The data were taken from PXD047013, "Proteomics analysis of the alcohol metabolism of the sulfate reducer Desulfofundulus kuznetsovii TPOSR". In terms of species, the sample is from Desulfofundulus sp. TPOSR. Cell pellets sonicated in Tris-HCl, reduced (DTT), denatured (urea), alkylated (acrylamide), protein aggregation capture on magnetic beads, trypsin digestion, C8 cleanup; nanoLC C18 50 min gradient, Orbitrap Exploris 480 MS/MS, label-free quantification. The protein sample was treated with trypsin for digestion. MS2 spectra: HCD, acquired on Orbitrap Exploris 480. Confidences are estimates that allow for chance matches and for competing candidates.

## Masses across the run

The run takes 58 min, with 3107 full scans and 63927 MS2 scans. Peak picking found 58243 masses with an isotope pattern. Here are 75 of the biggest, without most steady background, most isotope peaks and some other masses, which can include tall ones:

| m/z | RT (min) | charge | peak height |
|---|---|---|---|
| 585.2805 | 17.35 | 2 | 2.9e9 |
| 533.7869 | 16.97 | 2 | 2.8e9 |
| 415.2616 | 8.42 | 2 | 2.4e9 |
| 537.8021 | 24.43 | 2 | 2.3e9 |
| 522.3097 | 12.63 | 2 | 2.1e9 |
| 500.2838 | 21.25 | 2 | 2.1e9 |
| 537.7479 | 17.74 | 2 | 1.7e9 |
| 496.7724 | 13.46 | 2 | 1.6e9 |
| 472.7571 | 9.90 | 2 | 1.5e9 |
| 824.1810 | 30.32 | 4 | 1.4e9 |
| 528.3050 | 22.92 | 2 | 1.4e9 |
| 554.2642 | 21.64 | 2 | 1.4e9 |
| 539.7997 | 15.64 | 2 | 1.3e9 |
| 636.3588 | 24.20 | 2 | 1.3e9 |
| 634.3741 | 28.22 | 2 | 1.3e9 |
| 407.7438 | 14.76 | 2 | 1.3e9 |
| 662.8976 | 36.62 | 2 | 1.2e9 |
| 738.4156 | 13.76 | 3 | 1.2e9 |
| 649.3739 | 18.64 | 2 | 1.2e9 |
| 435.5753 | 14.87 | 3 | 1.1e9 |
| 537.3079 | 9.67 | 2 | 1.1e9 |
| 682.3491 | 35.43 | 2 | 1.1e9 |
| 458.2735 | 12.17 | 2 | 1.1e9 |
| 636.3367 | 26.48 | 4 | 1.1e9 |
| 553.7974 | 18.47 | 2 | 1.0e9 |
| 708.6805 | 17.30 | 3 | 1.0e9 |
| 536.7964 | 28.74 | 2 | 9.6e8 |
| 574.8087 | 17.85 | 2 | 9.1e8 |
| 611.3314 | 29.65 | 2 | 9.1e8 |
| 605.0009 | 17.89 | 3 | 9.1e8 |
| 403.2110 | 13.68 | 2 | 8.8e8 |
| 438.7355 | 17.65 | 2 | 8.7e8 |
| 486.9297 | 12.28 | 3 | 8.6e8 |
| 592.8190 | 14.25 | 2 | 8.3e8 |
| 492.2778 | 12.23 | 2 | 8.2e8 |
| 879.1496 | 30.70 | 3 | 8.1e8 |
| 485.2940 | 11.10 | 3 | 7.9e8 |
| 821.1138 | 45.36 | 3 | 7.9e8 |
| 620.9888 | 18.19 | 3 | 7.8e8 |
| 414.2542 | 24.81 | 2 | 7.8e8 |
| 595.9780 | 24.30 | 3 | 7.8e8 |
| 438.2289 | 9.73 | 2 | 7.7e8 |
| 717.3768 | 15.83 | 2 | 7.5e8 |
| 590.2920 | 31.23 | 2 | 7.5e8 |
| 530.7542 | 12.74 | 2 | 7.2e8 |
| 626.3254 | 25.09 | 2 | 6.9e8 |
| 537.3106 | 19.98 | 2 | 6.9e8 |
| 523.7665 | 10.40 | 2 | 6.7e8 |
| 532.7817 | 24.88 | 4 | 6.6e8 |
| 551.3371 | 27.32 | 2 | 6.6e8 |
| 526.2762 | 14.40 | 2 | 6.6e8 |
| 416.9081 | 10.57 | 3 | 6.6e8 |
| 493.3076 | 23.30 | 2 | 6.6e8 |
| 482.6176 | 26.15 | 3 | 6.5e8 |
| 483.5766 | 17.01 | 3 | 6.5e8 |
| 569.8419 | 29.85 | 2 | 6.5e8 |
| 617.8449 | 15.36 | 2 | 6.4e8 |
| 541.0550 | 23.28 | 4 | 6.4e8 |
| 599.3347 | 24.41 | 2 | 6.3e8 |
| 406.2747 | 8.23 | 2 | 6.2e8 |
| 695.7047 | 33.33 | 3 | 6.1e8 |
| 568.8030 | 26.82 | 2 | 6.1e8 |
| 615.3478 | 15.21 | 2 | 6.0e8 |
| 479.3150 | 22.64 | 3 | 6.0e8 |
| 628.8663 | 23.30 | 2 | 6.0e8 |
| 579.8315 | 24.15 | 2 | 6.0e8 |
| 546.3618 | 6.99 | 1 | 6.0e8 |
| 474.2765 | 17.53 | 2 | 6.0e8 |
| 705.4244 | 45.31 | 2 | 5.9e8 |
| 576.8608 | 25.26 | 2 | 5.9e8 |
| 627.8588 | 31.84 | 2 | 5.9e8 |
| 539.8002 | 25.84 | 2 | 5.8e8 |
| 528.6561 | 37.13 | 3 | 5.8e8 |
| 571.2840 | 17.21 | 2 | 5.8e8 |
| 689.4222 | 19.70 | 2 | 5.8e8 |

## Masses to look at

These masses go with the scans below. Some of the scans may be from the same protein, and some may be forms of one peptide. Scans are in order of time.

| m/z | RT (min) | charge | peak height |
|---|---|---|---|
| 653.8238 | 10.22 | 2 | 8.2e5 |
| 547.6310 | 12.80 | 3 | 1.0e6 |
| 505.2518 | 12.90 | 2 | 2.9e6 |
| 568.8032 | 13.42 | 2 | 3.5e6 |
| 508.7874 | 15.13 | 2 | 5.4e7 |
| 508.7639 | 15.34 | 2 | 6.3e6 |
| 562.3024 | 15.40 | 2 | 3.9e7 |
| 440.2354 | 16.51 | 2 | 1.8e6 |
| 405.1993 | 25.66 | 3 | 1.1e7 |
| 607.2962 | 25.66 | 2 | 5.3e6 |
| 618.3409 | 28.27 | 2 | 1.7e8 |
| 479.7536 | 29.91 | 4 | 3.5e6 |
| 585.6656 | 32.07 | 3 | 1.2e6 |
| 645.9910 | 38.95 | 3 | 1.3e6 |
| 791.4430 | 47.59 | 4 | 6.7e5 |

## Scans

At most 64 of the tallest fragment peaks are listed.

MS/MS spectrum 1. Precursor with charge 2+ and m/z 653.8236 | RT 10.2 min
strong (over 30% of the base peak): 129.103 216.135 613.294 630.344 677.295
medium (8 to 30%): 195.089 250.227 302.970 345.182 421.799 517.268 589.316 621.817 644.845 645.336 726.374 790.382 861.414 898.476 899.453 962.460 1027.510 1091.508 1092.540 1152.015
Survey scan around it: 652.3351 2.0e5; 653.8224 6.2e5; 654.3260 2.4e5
Labelled peaks: y5 (677.295), y5-CH4SO (613.294), b2 (216.135), b6 (630.344), y9-CH4SO (1027.510), y8 (962.460), y9 (1091.508), y7 (861.414), y6 (790.382), b3 (345.182), b5 (517.268)
Peptide: SKETAIPED[+14.0157]M[+15.9949]R - uncertain or SKETAIPE[+14.0157]DM[+15.9949]R - outside chance
From: a variant or close relative of Elongation factor G (fusA, A0A1M6LYS9, Desulfofundulus thermosubterraneus)

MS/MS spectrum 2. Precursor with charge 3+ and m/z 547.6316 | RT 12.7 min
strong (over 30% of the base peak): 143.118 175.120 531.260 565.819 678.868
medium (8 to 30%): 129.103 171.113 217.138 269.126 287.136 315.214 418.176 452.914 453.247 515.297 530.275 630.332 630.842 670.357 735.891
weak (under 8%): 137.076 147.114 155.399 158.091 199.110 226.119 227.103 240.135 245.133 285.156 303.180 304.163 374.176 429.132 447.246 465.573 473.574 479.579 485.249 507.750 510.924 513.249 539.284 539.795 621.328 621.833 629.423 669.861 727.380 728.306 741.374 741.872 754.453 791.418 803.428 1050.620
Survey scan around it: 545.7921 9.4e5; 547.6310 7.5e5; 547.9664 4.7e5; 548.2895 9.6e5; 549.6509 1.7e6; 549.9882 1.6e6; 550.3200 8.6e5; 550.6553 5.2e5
Labelled peaks: y12++ (678.868), y1 (175.120), a2 (143.118), y10++ (565.819), y12+++ isotope (453.247), y13++ (735.891), y12+++ (452.914), y5++ (315.214), b2 (171.113), y12-NH3++ (670.357), y9++ (515.297), y12-H2O++ (669.861), y13-NH3++ (727.380), y5 (629.423), b3 (285.156), y11-NH3++ (621.833), y1-NH3 (158.091), int(PE) (227.103), int(PE-CO) (199.110)
Peptide: GLNPETGVEDKRVAR - secure
From: Elongation factor G (fusA, A0A1M6LYS9, Desulfofundulus thermosubterraneus)

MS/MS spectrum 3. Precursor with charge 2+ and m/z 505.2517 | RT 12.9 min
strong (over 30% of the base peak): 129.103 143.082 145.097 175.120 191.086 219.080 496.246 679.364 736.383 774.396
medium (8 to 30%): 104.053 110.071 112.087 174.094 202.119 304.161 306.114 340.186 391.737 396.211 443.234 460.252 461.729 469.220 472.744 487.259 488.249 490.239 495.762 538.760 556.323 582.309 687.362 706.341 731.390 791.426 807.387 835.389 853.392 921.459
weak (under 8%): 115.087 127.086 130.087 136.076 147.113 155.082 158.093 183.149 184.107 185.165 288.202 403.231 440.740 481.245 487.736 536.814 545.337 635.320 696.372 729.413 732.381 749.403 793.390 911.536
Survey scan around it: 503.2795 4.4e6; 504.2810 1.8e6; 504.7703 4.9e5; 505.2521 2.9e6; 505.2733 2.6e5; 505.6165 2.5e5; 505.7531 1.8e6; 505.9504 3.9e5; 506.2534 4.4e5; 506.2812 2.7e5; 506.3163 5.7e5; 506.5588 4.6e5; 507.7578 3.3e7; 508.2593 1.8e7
Labelled peaks: y6-NH3 (774.396), y1 (175.120), a2 (191.086), precursor-H2O++ (496.246), b2 (219.080), y5-NH3 (687.362), y4-NH3 (556.323), a7 (807.387), b7 (835.389), y6 (791.426), b3 (306.114), y6++ (396.211), R-NH3 immonium (112.087), y7++ (461.729), y3-NH3 (443.234), M immonium (104.053), b6 (706.341), y2 (304.161), y1-NH3 (158.093)
Peptide: SMSMIRER - probable
From: Elongation factor G (fusA, A0A1M6LYS9, Desulfofundulus thermosubterraneus)

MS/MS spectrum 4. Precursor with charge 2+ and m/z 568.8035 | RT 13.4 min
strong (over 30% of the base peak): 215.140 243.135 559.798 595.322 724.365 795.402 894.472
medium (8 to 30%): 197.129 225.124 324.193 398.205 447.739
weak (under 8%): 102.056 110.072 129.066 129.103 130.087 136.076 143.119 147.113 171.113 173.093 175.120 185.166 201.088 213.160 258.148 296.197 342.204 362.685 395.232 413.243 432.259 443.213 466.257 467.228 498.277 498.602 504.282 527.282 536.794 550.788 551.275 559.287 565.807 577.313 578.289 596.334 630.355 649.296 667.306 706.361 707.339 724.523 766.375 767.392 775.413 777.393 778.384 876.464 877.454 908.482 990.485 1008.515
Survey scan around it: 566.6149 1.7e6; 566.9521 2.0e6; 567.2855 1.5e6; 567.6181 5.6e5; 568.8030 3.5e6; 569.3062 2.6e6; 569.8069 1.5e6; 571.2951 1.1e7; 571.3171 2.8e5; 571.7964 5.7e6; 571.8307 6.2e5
Labelled peaks: y6 (795.402), y7 (894.472), a2 (215.140), b2 (243.135), y5 (724.365), precursor-H2O++ (559.798), y4 (595.322), y7++ (447.739), y6++ (398.205), b3-H2O (324.193), b2-H2O (225.124), b3 (342.204), y1-H2O (129.103), y8++ (504.282), y3 (432.259), int(VA) (171.113), int(VA-CO) (143.119), y6-H2O (777.393), y1 (147.113), b4-H2O (395.232), a1 (102.056), b8 (990.485), int(LV-CO) (185.166), y5-H2O (706.361), int(AE) (201.088), y5-NH3 (707.339), int(LV) (213.160), b4 (413.243), y7-H2O (876.464), int(AE-CO) (173.093), y2-H2O (258.148), y1-NH3 (130.087), Y immonium (136.076), y5++ (362.685), y4-H2O (577.313)
Peptide: ELVAEYREK - secure
From: a variant or close relative of Elongation factor G (fusA, A0A1M6LYS9, Desulfofundulus thermosubterraneus)

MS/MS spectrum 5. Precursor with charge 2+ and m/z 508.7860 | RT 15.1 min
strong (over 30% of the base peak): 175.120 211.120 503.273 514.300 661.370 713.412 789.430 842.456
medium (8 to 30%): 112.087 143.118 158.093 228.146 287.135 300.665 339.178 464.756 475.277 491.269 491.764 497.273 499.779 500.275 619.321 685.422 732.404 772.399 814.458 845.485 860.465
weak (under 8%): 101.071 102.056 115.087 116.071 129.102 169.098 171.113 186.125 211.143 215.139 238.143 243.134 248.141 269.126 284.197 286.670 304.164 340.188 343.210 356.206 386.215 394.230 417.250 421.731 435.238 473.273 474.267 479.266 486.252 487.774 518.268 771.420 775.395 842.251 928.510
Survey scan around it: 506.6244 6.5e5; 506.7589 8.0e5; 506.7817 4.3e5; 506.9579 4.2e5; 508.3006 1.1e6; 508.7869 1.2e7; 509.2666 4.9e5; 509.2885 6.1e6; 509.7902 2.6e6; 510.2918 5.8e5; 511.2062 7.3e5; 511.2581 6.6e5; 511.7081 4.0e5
Labelled peaks: y1 (175.120), b7 (842.456), y6 (789.430), y4 (514.300), b4 (503.273), y5 (661.370), b6 (713.412), b2-NH3 (211.120), a7 (814.458), b3-NH3 (339.178), y7-NH3++ (464.756), precursor-NH3++ (500.275), b2 (228.146), a6 (685.422), b5++ (300.665), y6-NH3 (772.399), precursor-H2O++ (499.779), a4 (475.277), y4-NH3 (497.273), y2-NH3 (287.135), R-NH3 immonium (112.087), y1-NH3 (158.093), y7++ (473.273), b4-NH3 (486.252), Q immonium (101.071), y6-H2O (771.420), y7-NH3 (928.510), b3 (356.206), int(PLE) (340.188), E immonium (102.056), int(PL) (211.143), y6-H2O++ (386.215), y2 (304.164), y3 (417.250), b7++ (421.731), b4-H2O++ (243.134)
Peptide: ARQFPLER - secure
From: Elongation factor G (fusA, A0A1M6LYS9, Desulfofundulus thermosubterraneus)

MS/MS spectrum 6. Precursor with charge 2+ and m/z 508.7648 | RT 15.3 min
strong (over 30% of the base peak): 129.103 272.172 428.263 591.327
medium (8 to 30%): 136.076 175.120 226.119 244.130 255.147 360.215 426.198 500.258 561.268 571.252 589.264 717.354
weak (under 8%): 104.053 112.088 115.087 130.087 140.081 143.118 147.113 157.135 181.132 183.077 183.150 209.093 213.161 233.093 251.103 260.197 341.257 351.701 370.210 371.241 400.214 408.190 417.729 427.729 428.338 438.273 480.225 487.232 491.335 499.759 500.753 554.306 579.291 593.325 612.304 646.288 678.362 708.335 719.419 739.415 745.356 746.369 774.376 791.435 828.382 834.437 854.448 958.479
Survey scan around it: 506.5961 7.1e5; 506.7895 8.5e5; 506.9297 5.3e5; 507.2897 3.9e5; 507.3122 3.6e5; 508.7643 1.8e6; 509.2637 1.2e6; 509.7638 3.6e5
Labelled peaks: y4 (428.263), y5 (591.327), y2 (272.172), b5 (589.264), y2-NH3 (255.147), Y immonium (136.076), int(DK) (244.130), b5-H2O (571.252), y1 (175.120), a5 (561.268), y6++ (360.215), b4 (426.198), y3 (371.241), b7 (745.356), precursor-H2O++ (499.759), y7++ (417.729), b4-H2O (408.190), y6-NH3++ (351.701), b6 (646.288), b2 (183.077), y6 (719.419), R-NH3 immonium (112.088)
Peptide: [-17.0265]-QADKYGVPR - secure
From: Elongation factor G (fusA, A0A1M6LYS9, Desulfofundulus thermosubterraneus)

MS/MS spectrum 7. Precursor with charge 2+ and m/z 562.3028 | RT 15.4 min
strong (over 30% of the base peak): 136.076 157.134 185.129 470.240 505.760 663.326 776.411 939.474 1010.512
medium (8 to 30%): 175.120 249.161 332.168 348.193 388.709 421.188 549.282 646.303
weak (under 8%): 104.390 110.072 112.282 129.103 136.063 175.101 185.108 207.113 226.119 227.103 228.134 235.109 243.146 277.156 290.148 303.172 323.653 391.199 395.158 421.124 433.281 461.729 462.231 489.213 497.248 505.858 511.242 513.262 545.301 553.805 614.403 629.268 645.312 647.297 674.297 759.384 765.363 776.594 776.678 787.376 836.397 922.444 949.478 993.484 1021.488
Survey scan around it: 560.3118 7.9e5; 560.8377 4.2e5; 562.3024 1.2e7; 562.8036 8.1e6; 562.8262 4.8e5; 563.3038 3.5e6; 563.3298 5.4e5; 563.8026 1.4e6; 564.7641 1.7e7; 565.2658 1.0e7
Labelled peaks: y5 (663.326), y7++ (470.240), y7 (939.474), y6 (776.411), y8++ (505.760), Y immonium (136.076), y8 (1010.512), b2 (185.129), a2 (157.134), b3 (348.193), y1 (175.120), y4 (549.282), y6++ (388.709), int(YI-CO) (249.161), y3 (421.188), y5-NH3 (646.303), y5++ (332.168), int(AY-CO) (207.113), int(AY) (235.109), y6-NH3 (759.384), y7-NH3 (922.444), y2 (290.148), int(YI) (277.156), int(NK) (243.146), y8-NH3 (993.484), b8 (949.478), y8-NH3++ (497.248), y5-NH3++ (323.653), y7-NH3++ (461.729), int(IN) (228.134), int(YIN) (391.199), y5-H2O (645.312), int(NKMD) (489.213)
Peptide: IAYINKMDR - secure
From: Elongation factor G (fusA, A0A1M6LYS9, Desulfofundulus thermosubterraneus)

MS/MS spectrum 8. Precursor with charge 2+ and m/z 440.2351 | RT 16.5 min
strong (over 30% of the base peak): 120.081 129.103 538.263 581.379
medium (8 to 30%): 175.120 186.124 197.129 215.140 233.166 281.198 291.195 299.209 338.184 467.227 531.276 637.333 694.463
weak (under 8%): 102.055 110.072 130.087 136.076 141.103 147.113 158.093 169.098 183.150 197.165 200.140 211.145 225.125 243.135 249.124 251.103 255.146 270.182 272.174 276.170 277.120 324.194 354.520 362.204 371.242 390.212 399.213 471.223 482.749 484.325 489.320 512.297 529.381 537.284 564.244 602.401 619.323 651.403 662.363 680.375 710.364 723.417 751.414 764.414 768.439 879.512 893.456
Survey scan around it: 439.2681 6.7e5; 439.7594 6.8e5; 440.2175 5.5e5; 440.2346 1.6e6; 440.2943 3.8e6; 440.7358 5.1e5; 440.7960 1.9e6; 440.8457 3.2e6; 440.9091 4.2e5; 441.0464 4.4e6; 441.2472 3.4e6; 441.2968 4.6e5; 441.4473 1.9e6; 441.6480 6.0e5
Against scan 4, this peptide measures about 257.14 Da lighter. Recurring here: scan 4's b2. Shifted by that mass: scan 4's y3 to 175.120 (y1 here), y4 to 338.184 (y2 here), y5 to 467.227 (y3 here), y6 to 538.263 (y4 here), y7 to 637.333 (y5 here).
Labelled peaks: y4 (538.263), y5 (637.333), a2 (215.140), y2 (338.184), y3 (467.227), y1 (175.120), b2 (243.135), a1 (102.055), y5-H2O (619.323), Y immonium (136.076), b2-H2O (225.125), y1-NH3 (158.093), b3-H2O (324.194)
Peptide: ELVAEYR - probable
From: Elongation factor G (fusA, A0A1M6LYS9, Desulfofundulus thermosubterraneus)
Another precursor seems to contribute: GKLPLVPR [z=2] - b2 (186.124), y2 (272.174), b3 (299.209), y3 (371.242), y4 (484.325), y5 (581.379), y6 (694.463)

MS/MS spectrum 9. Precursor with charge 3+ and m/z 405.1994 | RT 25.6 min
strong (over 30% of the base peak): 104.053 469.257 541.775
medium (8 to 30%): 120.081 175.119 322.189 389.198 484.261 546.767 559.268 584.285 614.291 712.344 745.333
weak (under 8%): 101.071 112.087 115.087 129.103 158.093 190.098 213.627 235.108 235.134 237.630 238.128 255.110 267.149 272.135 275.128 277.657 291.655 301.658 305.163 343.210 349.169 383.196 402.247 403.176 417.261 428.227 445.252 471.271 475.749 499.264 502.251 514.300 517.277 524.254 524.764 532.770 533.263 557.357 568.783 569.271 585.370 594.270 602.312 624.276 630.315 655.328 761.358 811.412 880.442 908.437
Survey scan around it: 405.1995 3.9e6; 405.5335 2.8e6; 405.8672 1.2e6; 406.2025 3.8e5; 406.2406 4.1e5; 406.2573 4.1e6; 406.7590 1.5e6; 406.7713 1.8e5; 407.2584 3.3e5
Labelled peaks: y9++ (541.775), M immonium (104.053), y3 (469.257), y8++ (484.261), F immonium (120.081), y4 (584.285), y2 (322.189), y1 (175.119), y6 (712.344), b5 (559.268), b7 (745.333), b3 (403.176), y9-H2O++ (532.770), y7 (811.412), y9-NH3++ (533.263), y2-NH3 (305.163), y5 (655.328), int(DR) (272.135), y1-NH3 (158.093), y8-NH3++ (475.749), int(DRVG) (428.227), R-NH3 immonium (112.087), y3++ (235.134), b4 (502.251)
Peptide: MDRVGADFFR - secure
From: Elongation factor G (fusA, A0A1M6LYS9, Desulfofundulus thermosubterraneus)

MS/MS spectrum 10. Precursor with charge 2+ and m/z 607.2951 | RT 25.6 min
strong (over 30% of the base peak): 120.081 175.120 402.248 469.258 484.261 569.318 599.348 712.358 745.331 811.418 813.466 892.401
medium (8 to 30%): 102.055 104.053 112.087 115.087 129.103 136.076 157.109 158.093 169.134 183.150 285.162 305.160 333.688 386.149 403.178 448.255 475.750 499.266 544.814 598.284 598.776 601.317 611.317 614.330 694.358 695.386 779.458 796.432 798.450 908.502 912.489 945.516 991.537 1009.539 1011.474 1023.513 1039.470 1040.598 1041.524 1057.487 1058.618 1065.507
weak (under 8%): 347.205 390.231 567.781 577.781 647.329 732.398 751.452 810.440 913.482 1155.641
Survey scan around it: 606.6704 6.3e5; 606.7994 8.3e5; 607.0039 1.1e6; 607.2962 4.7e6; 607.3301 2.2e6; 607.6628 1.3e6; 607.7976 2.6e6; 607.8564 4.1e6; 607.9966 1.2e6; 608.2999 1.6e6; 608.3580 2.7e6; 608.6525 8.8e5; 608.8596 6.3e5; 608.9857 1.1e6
The same neutral mass as scan 9, in a different charge state and at about the same time. The peaks in common include scan 9's b3, b7, y1, y3, y7 and y8++.
Labelled peaks: b7 (745.331), y8++ (484.261), y3 (469.258), y1 (175.120), y7 (811.418), F immonium (120.081), b8 (892.401), precursor-NH3++ (598.776), b3-NH3 (386.149), precursor-H2O++ (598.284), M immonium (104.053), b9 (1039.470), y9-NH3 (1065.507), a9 (1011.474), y1-NH3 (158.093), b3 (403.178), R-NH3 immonium (112.087), y2-NH3 (305.160), y8-NH3++ (475.750), y1-H2O (157.109)
Peptide: MDRVGADFFR - secure
From: Elongation factor G (fusA, A0A1M6LYS9, Desulfofundulus thermosubterraneus)

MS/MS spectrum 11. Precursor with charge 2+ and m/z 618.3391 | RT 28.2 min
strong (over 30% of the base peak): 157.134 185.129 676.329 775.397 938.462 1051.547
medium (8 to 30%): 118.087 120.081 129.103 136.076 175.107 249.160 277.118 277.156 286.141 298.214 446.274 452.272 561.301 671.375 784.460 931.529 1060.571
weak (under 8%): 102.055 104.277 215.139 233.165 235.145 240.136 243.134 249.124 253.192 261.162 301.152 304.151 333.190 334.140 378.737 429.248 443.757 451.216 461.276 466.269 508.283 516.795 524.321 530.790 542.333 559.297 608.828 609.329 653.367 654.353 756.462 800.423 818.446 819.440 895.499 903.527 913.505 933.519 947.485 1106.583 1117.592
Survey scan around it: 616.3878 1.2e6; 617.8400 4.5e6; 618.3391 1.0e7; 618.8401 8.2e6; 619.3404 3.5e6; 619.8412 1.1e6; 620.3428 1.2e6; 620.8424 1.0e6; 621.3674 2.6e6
Labelled peaks: y8 (938.462), y7 (775.397), b2 (185.129), a2 (157.134), y9 (1051.547), y6 (676.329), y4 (446.274), int(IY-CO) (249.160), b3 (298.214), y5 (561.301), int(DLG) (286.141), int(IY) (277.156), Y immonium (136.076), y4-NH3 (429.248), b5-H2O (542.333), y3 (333.190), precursor-H2O++ (609.329), b4 (461.276)
Peptide: AIIYVDDLGTR - secure
From: Elongation factor G (fusA, A0A1M6LYS9, Desulfofundulus thermosubterraneus)
Another precursor seems to contribute: KGDKIELFEGV [z=2] - y1 (118.087), y2 (175.107), b3 (301.152), y3 (304.151), b6 (671.375), b7 (784.460), b8 (931.529), b9 (1060.571), y10 (1106.583), b10 (1117.592)

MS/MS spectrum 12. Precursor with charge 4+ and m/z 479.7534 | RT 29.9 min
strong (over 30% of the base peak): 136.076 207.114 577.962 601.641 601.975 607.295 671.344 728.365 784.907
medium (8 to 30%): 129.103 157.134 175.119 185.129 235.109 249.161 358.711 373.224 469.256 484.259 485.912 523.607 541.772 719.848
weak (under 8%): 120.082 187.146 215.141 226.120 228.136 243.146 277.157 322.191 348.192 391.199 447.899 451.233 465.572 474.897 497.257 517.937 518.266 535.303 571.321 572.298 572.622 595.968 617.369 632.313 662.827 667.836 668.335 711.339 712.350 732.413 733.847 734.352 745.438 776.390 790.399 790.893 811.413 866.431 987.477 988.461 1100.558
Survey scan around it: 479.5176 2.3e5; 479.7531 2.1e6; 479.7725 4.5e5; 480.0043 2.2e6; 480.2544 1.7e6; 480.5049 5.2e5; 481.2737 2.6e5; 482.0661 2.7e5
Against scan 9, the neutral mass is about 702.41 Da heavier. Shared peaks include scan 9's y1, y2, y3, y6, y7, y8++ and y9++.
Labelled peaks: y12++ (728.365), y13++ (784.907), y15+++ isotope (601.975), Y immonium (136.076), y10++ (607.295), y15+++ (601.641), y14+++ (577.962), int(AY-CO) (207.114), y11++ (671.344), a2 (157.134), int(YI-CO) (249.161), int(AY) (235.109), y13+++ (523.607), y12+++ (485.912), y3 (469.256), y12-NH3++ (719.848), y8++ (484.259), b2 (185.129), y9++ (541.772), y1 (175.119), y13-NH3++ (776.390), y6 (712.350), F immonium (120.082), y7 (811.413), y11+++ (447.899), b3 (348.192), y14++ (866.431), y11-NH3++ (662.827), int(YI) (277.157), int(NK) (243.146), int(IN) (228.136), y2 (322.191), int(YIN) (391.199)
Peptide: IAYINKMDRVGADFFR - secure
From: Elongation factor G (fusA, A0A1M6LYS9, Desulfofundulus thermosubterraneus)

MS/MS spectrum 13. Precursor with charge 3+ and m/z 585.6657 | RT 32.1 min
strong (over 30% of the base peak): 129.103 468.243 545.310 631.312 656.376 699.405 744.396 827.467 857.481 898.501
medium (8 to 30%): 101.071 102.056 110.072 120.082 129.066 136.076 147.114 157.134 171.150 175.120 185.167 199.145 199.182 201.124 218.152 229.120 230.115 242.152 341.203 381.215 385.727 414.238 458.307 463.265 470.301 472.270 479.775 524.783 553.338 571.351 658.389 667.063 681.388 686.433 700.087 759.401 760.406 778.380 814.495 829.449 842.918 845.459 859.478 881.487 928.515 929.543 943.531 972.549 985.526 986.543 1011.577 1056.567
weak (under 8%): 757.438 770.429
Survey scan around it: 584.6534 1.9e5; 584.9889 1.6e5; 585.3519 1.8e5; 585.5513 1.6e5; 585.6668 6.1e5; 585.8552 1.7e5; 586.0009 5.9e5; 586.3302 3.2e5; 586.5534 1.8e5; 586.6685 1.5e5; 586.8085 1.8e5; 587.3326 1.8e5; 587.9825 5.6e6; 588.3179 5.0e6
Labelled peaks: y6 (744.396), y5 (631.312), b9 (898.501), y4 (468.243), y1-H2O (129.103), b6 (699.405), b8 (827.467), y7 (857.481), Y immonium (136.076), y2-NH3 (201.124), y9 (985.526), Q immonium (101.071), b10 (1011.577), b6-H2O++ (341.203), E immonium (102.056), b14-H2O++ (760.406), y2 (218.152), b5-H2O (553.338), b7++ (385.727), b5 (571.351), b8++ (414.238), int(AG) (129.066), int(VE) (229.120), y3 (381.215), y10 (1056.567), y1 (147.114), int(TQ) (230.115), int(GAI) (242.152), b6-H2O (681.388), b9-NH3 (881.487), b4 (470.301), y8 (928.515), b7 (770.429)
Peptide: KVELTQAGAILYSYAK - secure
From: DNA-binding transcriptional regulator, LysR family (SAMN02745219_01473, A0A1M6FHP0, Desulfofundulus thermosubterraneus)

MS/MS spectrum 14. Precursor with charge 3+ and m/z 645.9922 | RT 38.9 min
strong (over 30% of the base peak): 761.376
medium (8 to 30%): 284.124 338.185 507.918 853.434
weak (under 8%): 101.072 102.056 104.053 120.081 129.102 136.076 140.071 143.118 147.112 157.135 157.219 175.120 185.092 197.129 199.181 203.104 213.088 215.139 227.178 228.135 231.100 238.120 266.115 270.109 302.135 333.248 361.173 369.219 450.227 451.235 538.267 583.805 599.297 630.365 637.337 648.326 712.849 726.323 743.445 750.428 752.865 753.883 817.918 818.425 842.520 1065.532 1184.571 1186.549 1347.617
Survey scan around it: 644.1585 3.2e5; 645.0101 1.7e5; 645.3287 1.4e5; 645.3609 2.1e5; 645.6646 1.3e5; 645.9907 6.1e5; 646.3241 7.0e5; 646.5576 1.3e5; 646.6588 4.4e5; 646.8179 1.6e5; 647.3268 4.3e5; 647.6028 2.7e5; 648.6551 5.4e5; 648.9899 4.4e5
Labelled peaks: no ion series assigned
Peptide: not identified

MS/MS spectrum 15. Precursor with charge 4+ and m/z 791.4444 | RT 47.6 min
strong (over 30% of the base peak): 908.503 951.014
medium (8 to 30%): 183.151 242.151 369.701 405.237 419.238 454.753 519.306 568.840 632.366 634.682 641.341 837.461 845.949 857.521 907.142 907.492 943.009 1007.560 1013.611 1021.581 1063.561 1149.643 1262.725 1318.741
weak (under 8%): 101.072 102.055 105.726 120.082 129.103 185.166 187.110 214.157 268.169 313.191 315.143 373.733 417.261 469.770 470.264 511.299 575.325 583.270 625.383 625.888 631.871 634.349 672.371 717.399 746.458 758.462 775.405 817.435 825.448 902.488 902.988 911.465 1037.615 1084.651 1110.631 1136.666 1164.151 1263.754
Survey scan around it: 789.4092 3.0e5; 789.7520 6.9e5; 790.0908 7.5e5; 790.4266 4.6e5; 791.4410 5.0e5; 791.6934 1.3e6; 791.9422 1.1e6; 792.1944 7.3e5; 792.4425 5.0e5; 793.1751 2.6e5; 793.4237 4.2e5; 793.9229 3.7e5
Labelled peaks: y18++ (951.014), b9 (908.503), b9++ (454.753), b6 (641.341), y16++ (845.949), b7++ (369.701), b11 (1149.643), y18+++ isotope (634.682), b8 (837.461), int(IQ) (242.151), y19++ (1007.560), b8++ (419.238), b10 (1021.581), b12 (1262.725), y12 (1318.741), y7 (857.521), y9 (1013.611), b11++ (575.325), y18+++ (634.349), b12++ (631.871), y17++ isotope (902.988), y1-H2O (129.103), Q immonium (101.072), y10 (1084.651), b10++ (511.299), y6 (758.462), int(PVA) (268.169), int(AIQ) (313.191), y15++ (817.435), F immonium (120.082), y3 (417.261), y17++ (902.488), y13++ (717.399), int(IQ-CO) (214.157), a1 (102.055)
Peptide: ERLGANPVAIQLPIGAEDSFAGVVDLIRNK - secure
From: Elongation factor G (fusA, A0A1M6LYS9, Desulfofundulus thermosubterraneus)

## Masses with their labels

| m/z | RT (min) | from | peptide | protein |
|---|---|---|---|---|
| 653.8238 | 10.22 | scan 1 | SKETAIPED[+14.0157]M[+15.9949]R (site uncertain) | a variant or close relative of fusA |
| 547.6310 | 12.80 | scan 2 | GLNPETGVEDKRVAR | fusA |
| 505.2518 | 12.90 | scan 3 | SMSMIRER | fusA |
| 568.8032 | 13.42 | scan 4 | ELVAEYREK | a variant or close relative of fusA |
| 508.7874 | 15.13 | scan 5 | ARQFPLER | fusA |
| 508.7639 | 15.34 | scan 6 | [-17.0265]-QADKYGVPR | fusA |
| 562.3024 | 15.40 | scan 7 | IAYINKMDR | fusA |
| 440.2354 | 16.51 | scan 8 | ELVAEYR | fusA |
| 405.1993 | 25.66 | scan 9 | MDRVGADFFR | fusA |
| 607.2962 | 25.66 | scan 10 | MDRVGADFFR | fusA |
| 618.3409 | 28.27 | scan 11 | AIIYVDDLGTR | fusA |
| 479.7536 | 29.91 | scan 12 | IAYINKMDRVGADFFR | fusA |
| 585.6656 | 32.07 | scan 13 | KVELTQAGAILYSYAK | DNA-binding transcriptional regulator, LysR family (A0A1M6FHP0) |
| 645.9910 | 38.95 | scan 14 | unknown | - |
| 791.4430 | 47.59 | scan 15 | ERLGANPVAIQLPIGAEDSFAGVVDLIRNK | fusA |

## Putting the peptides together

- Scans 1, 2, 3, 4, 5, 6, 7, 8, 9, 10, 11, 12 and 15: 12 peptides of Elongation factor G (fusA, A0A1M6LYS9, Desulfofundulus thermosubterraneus) or of its close relatives.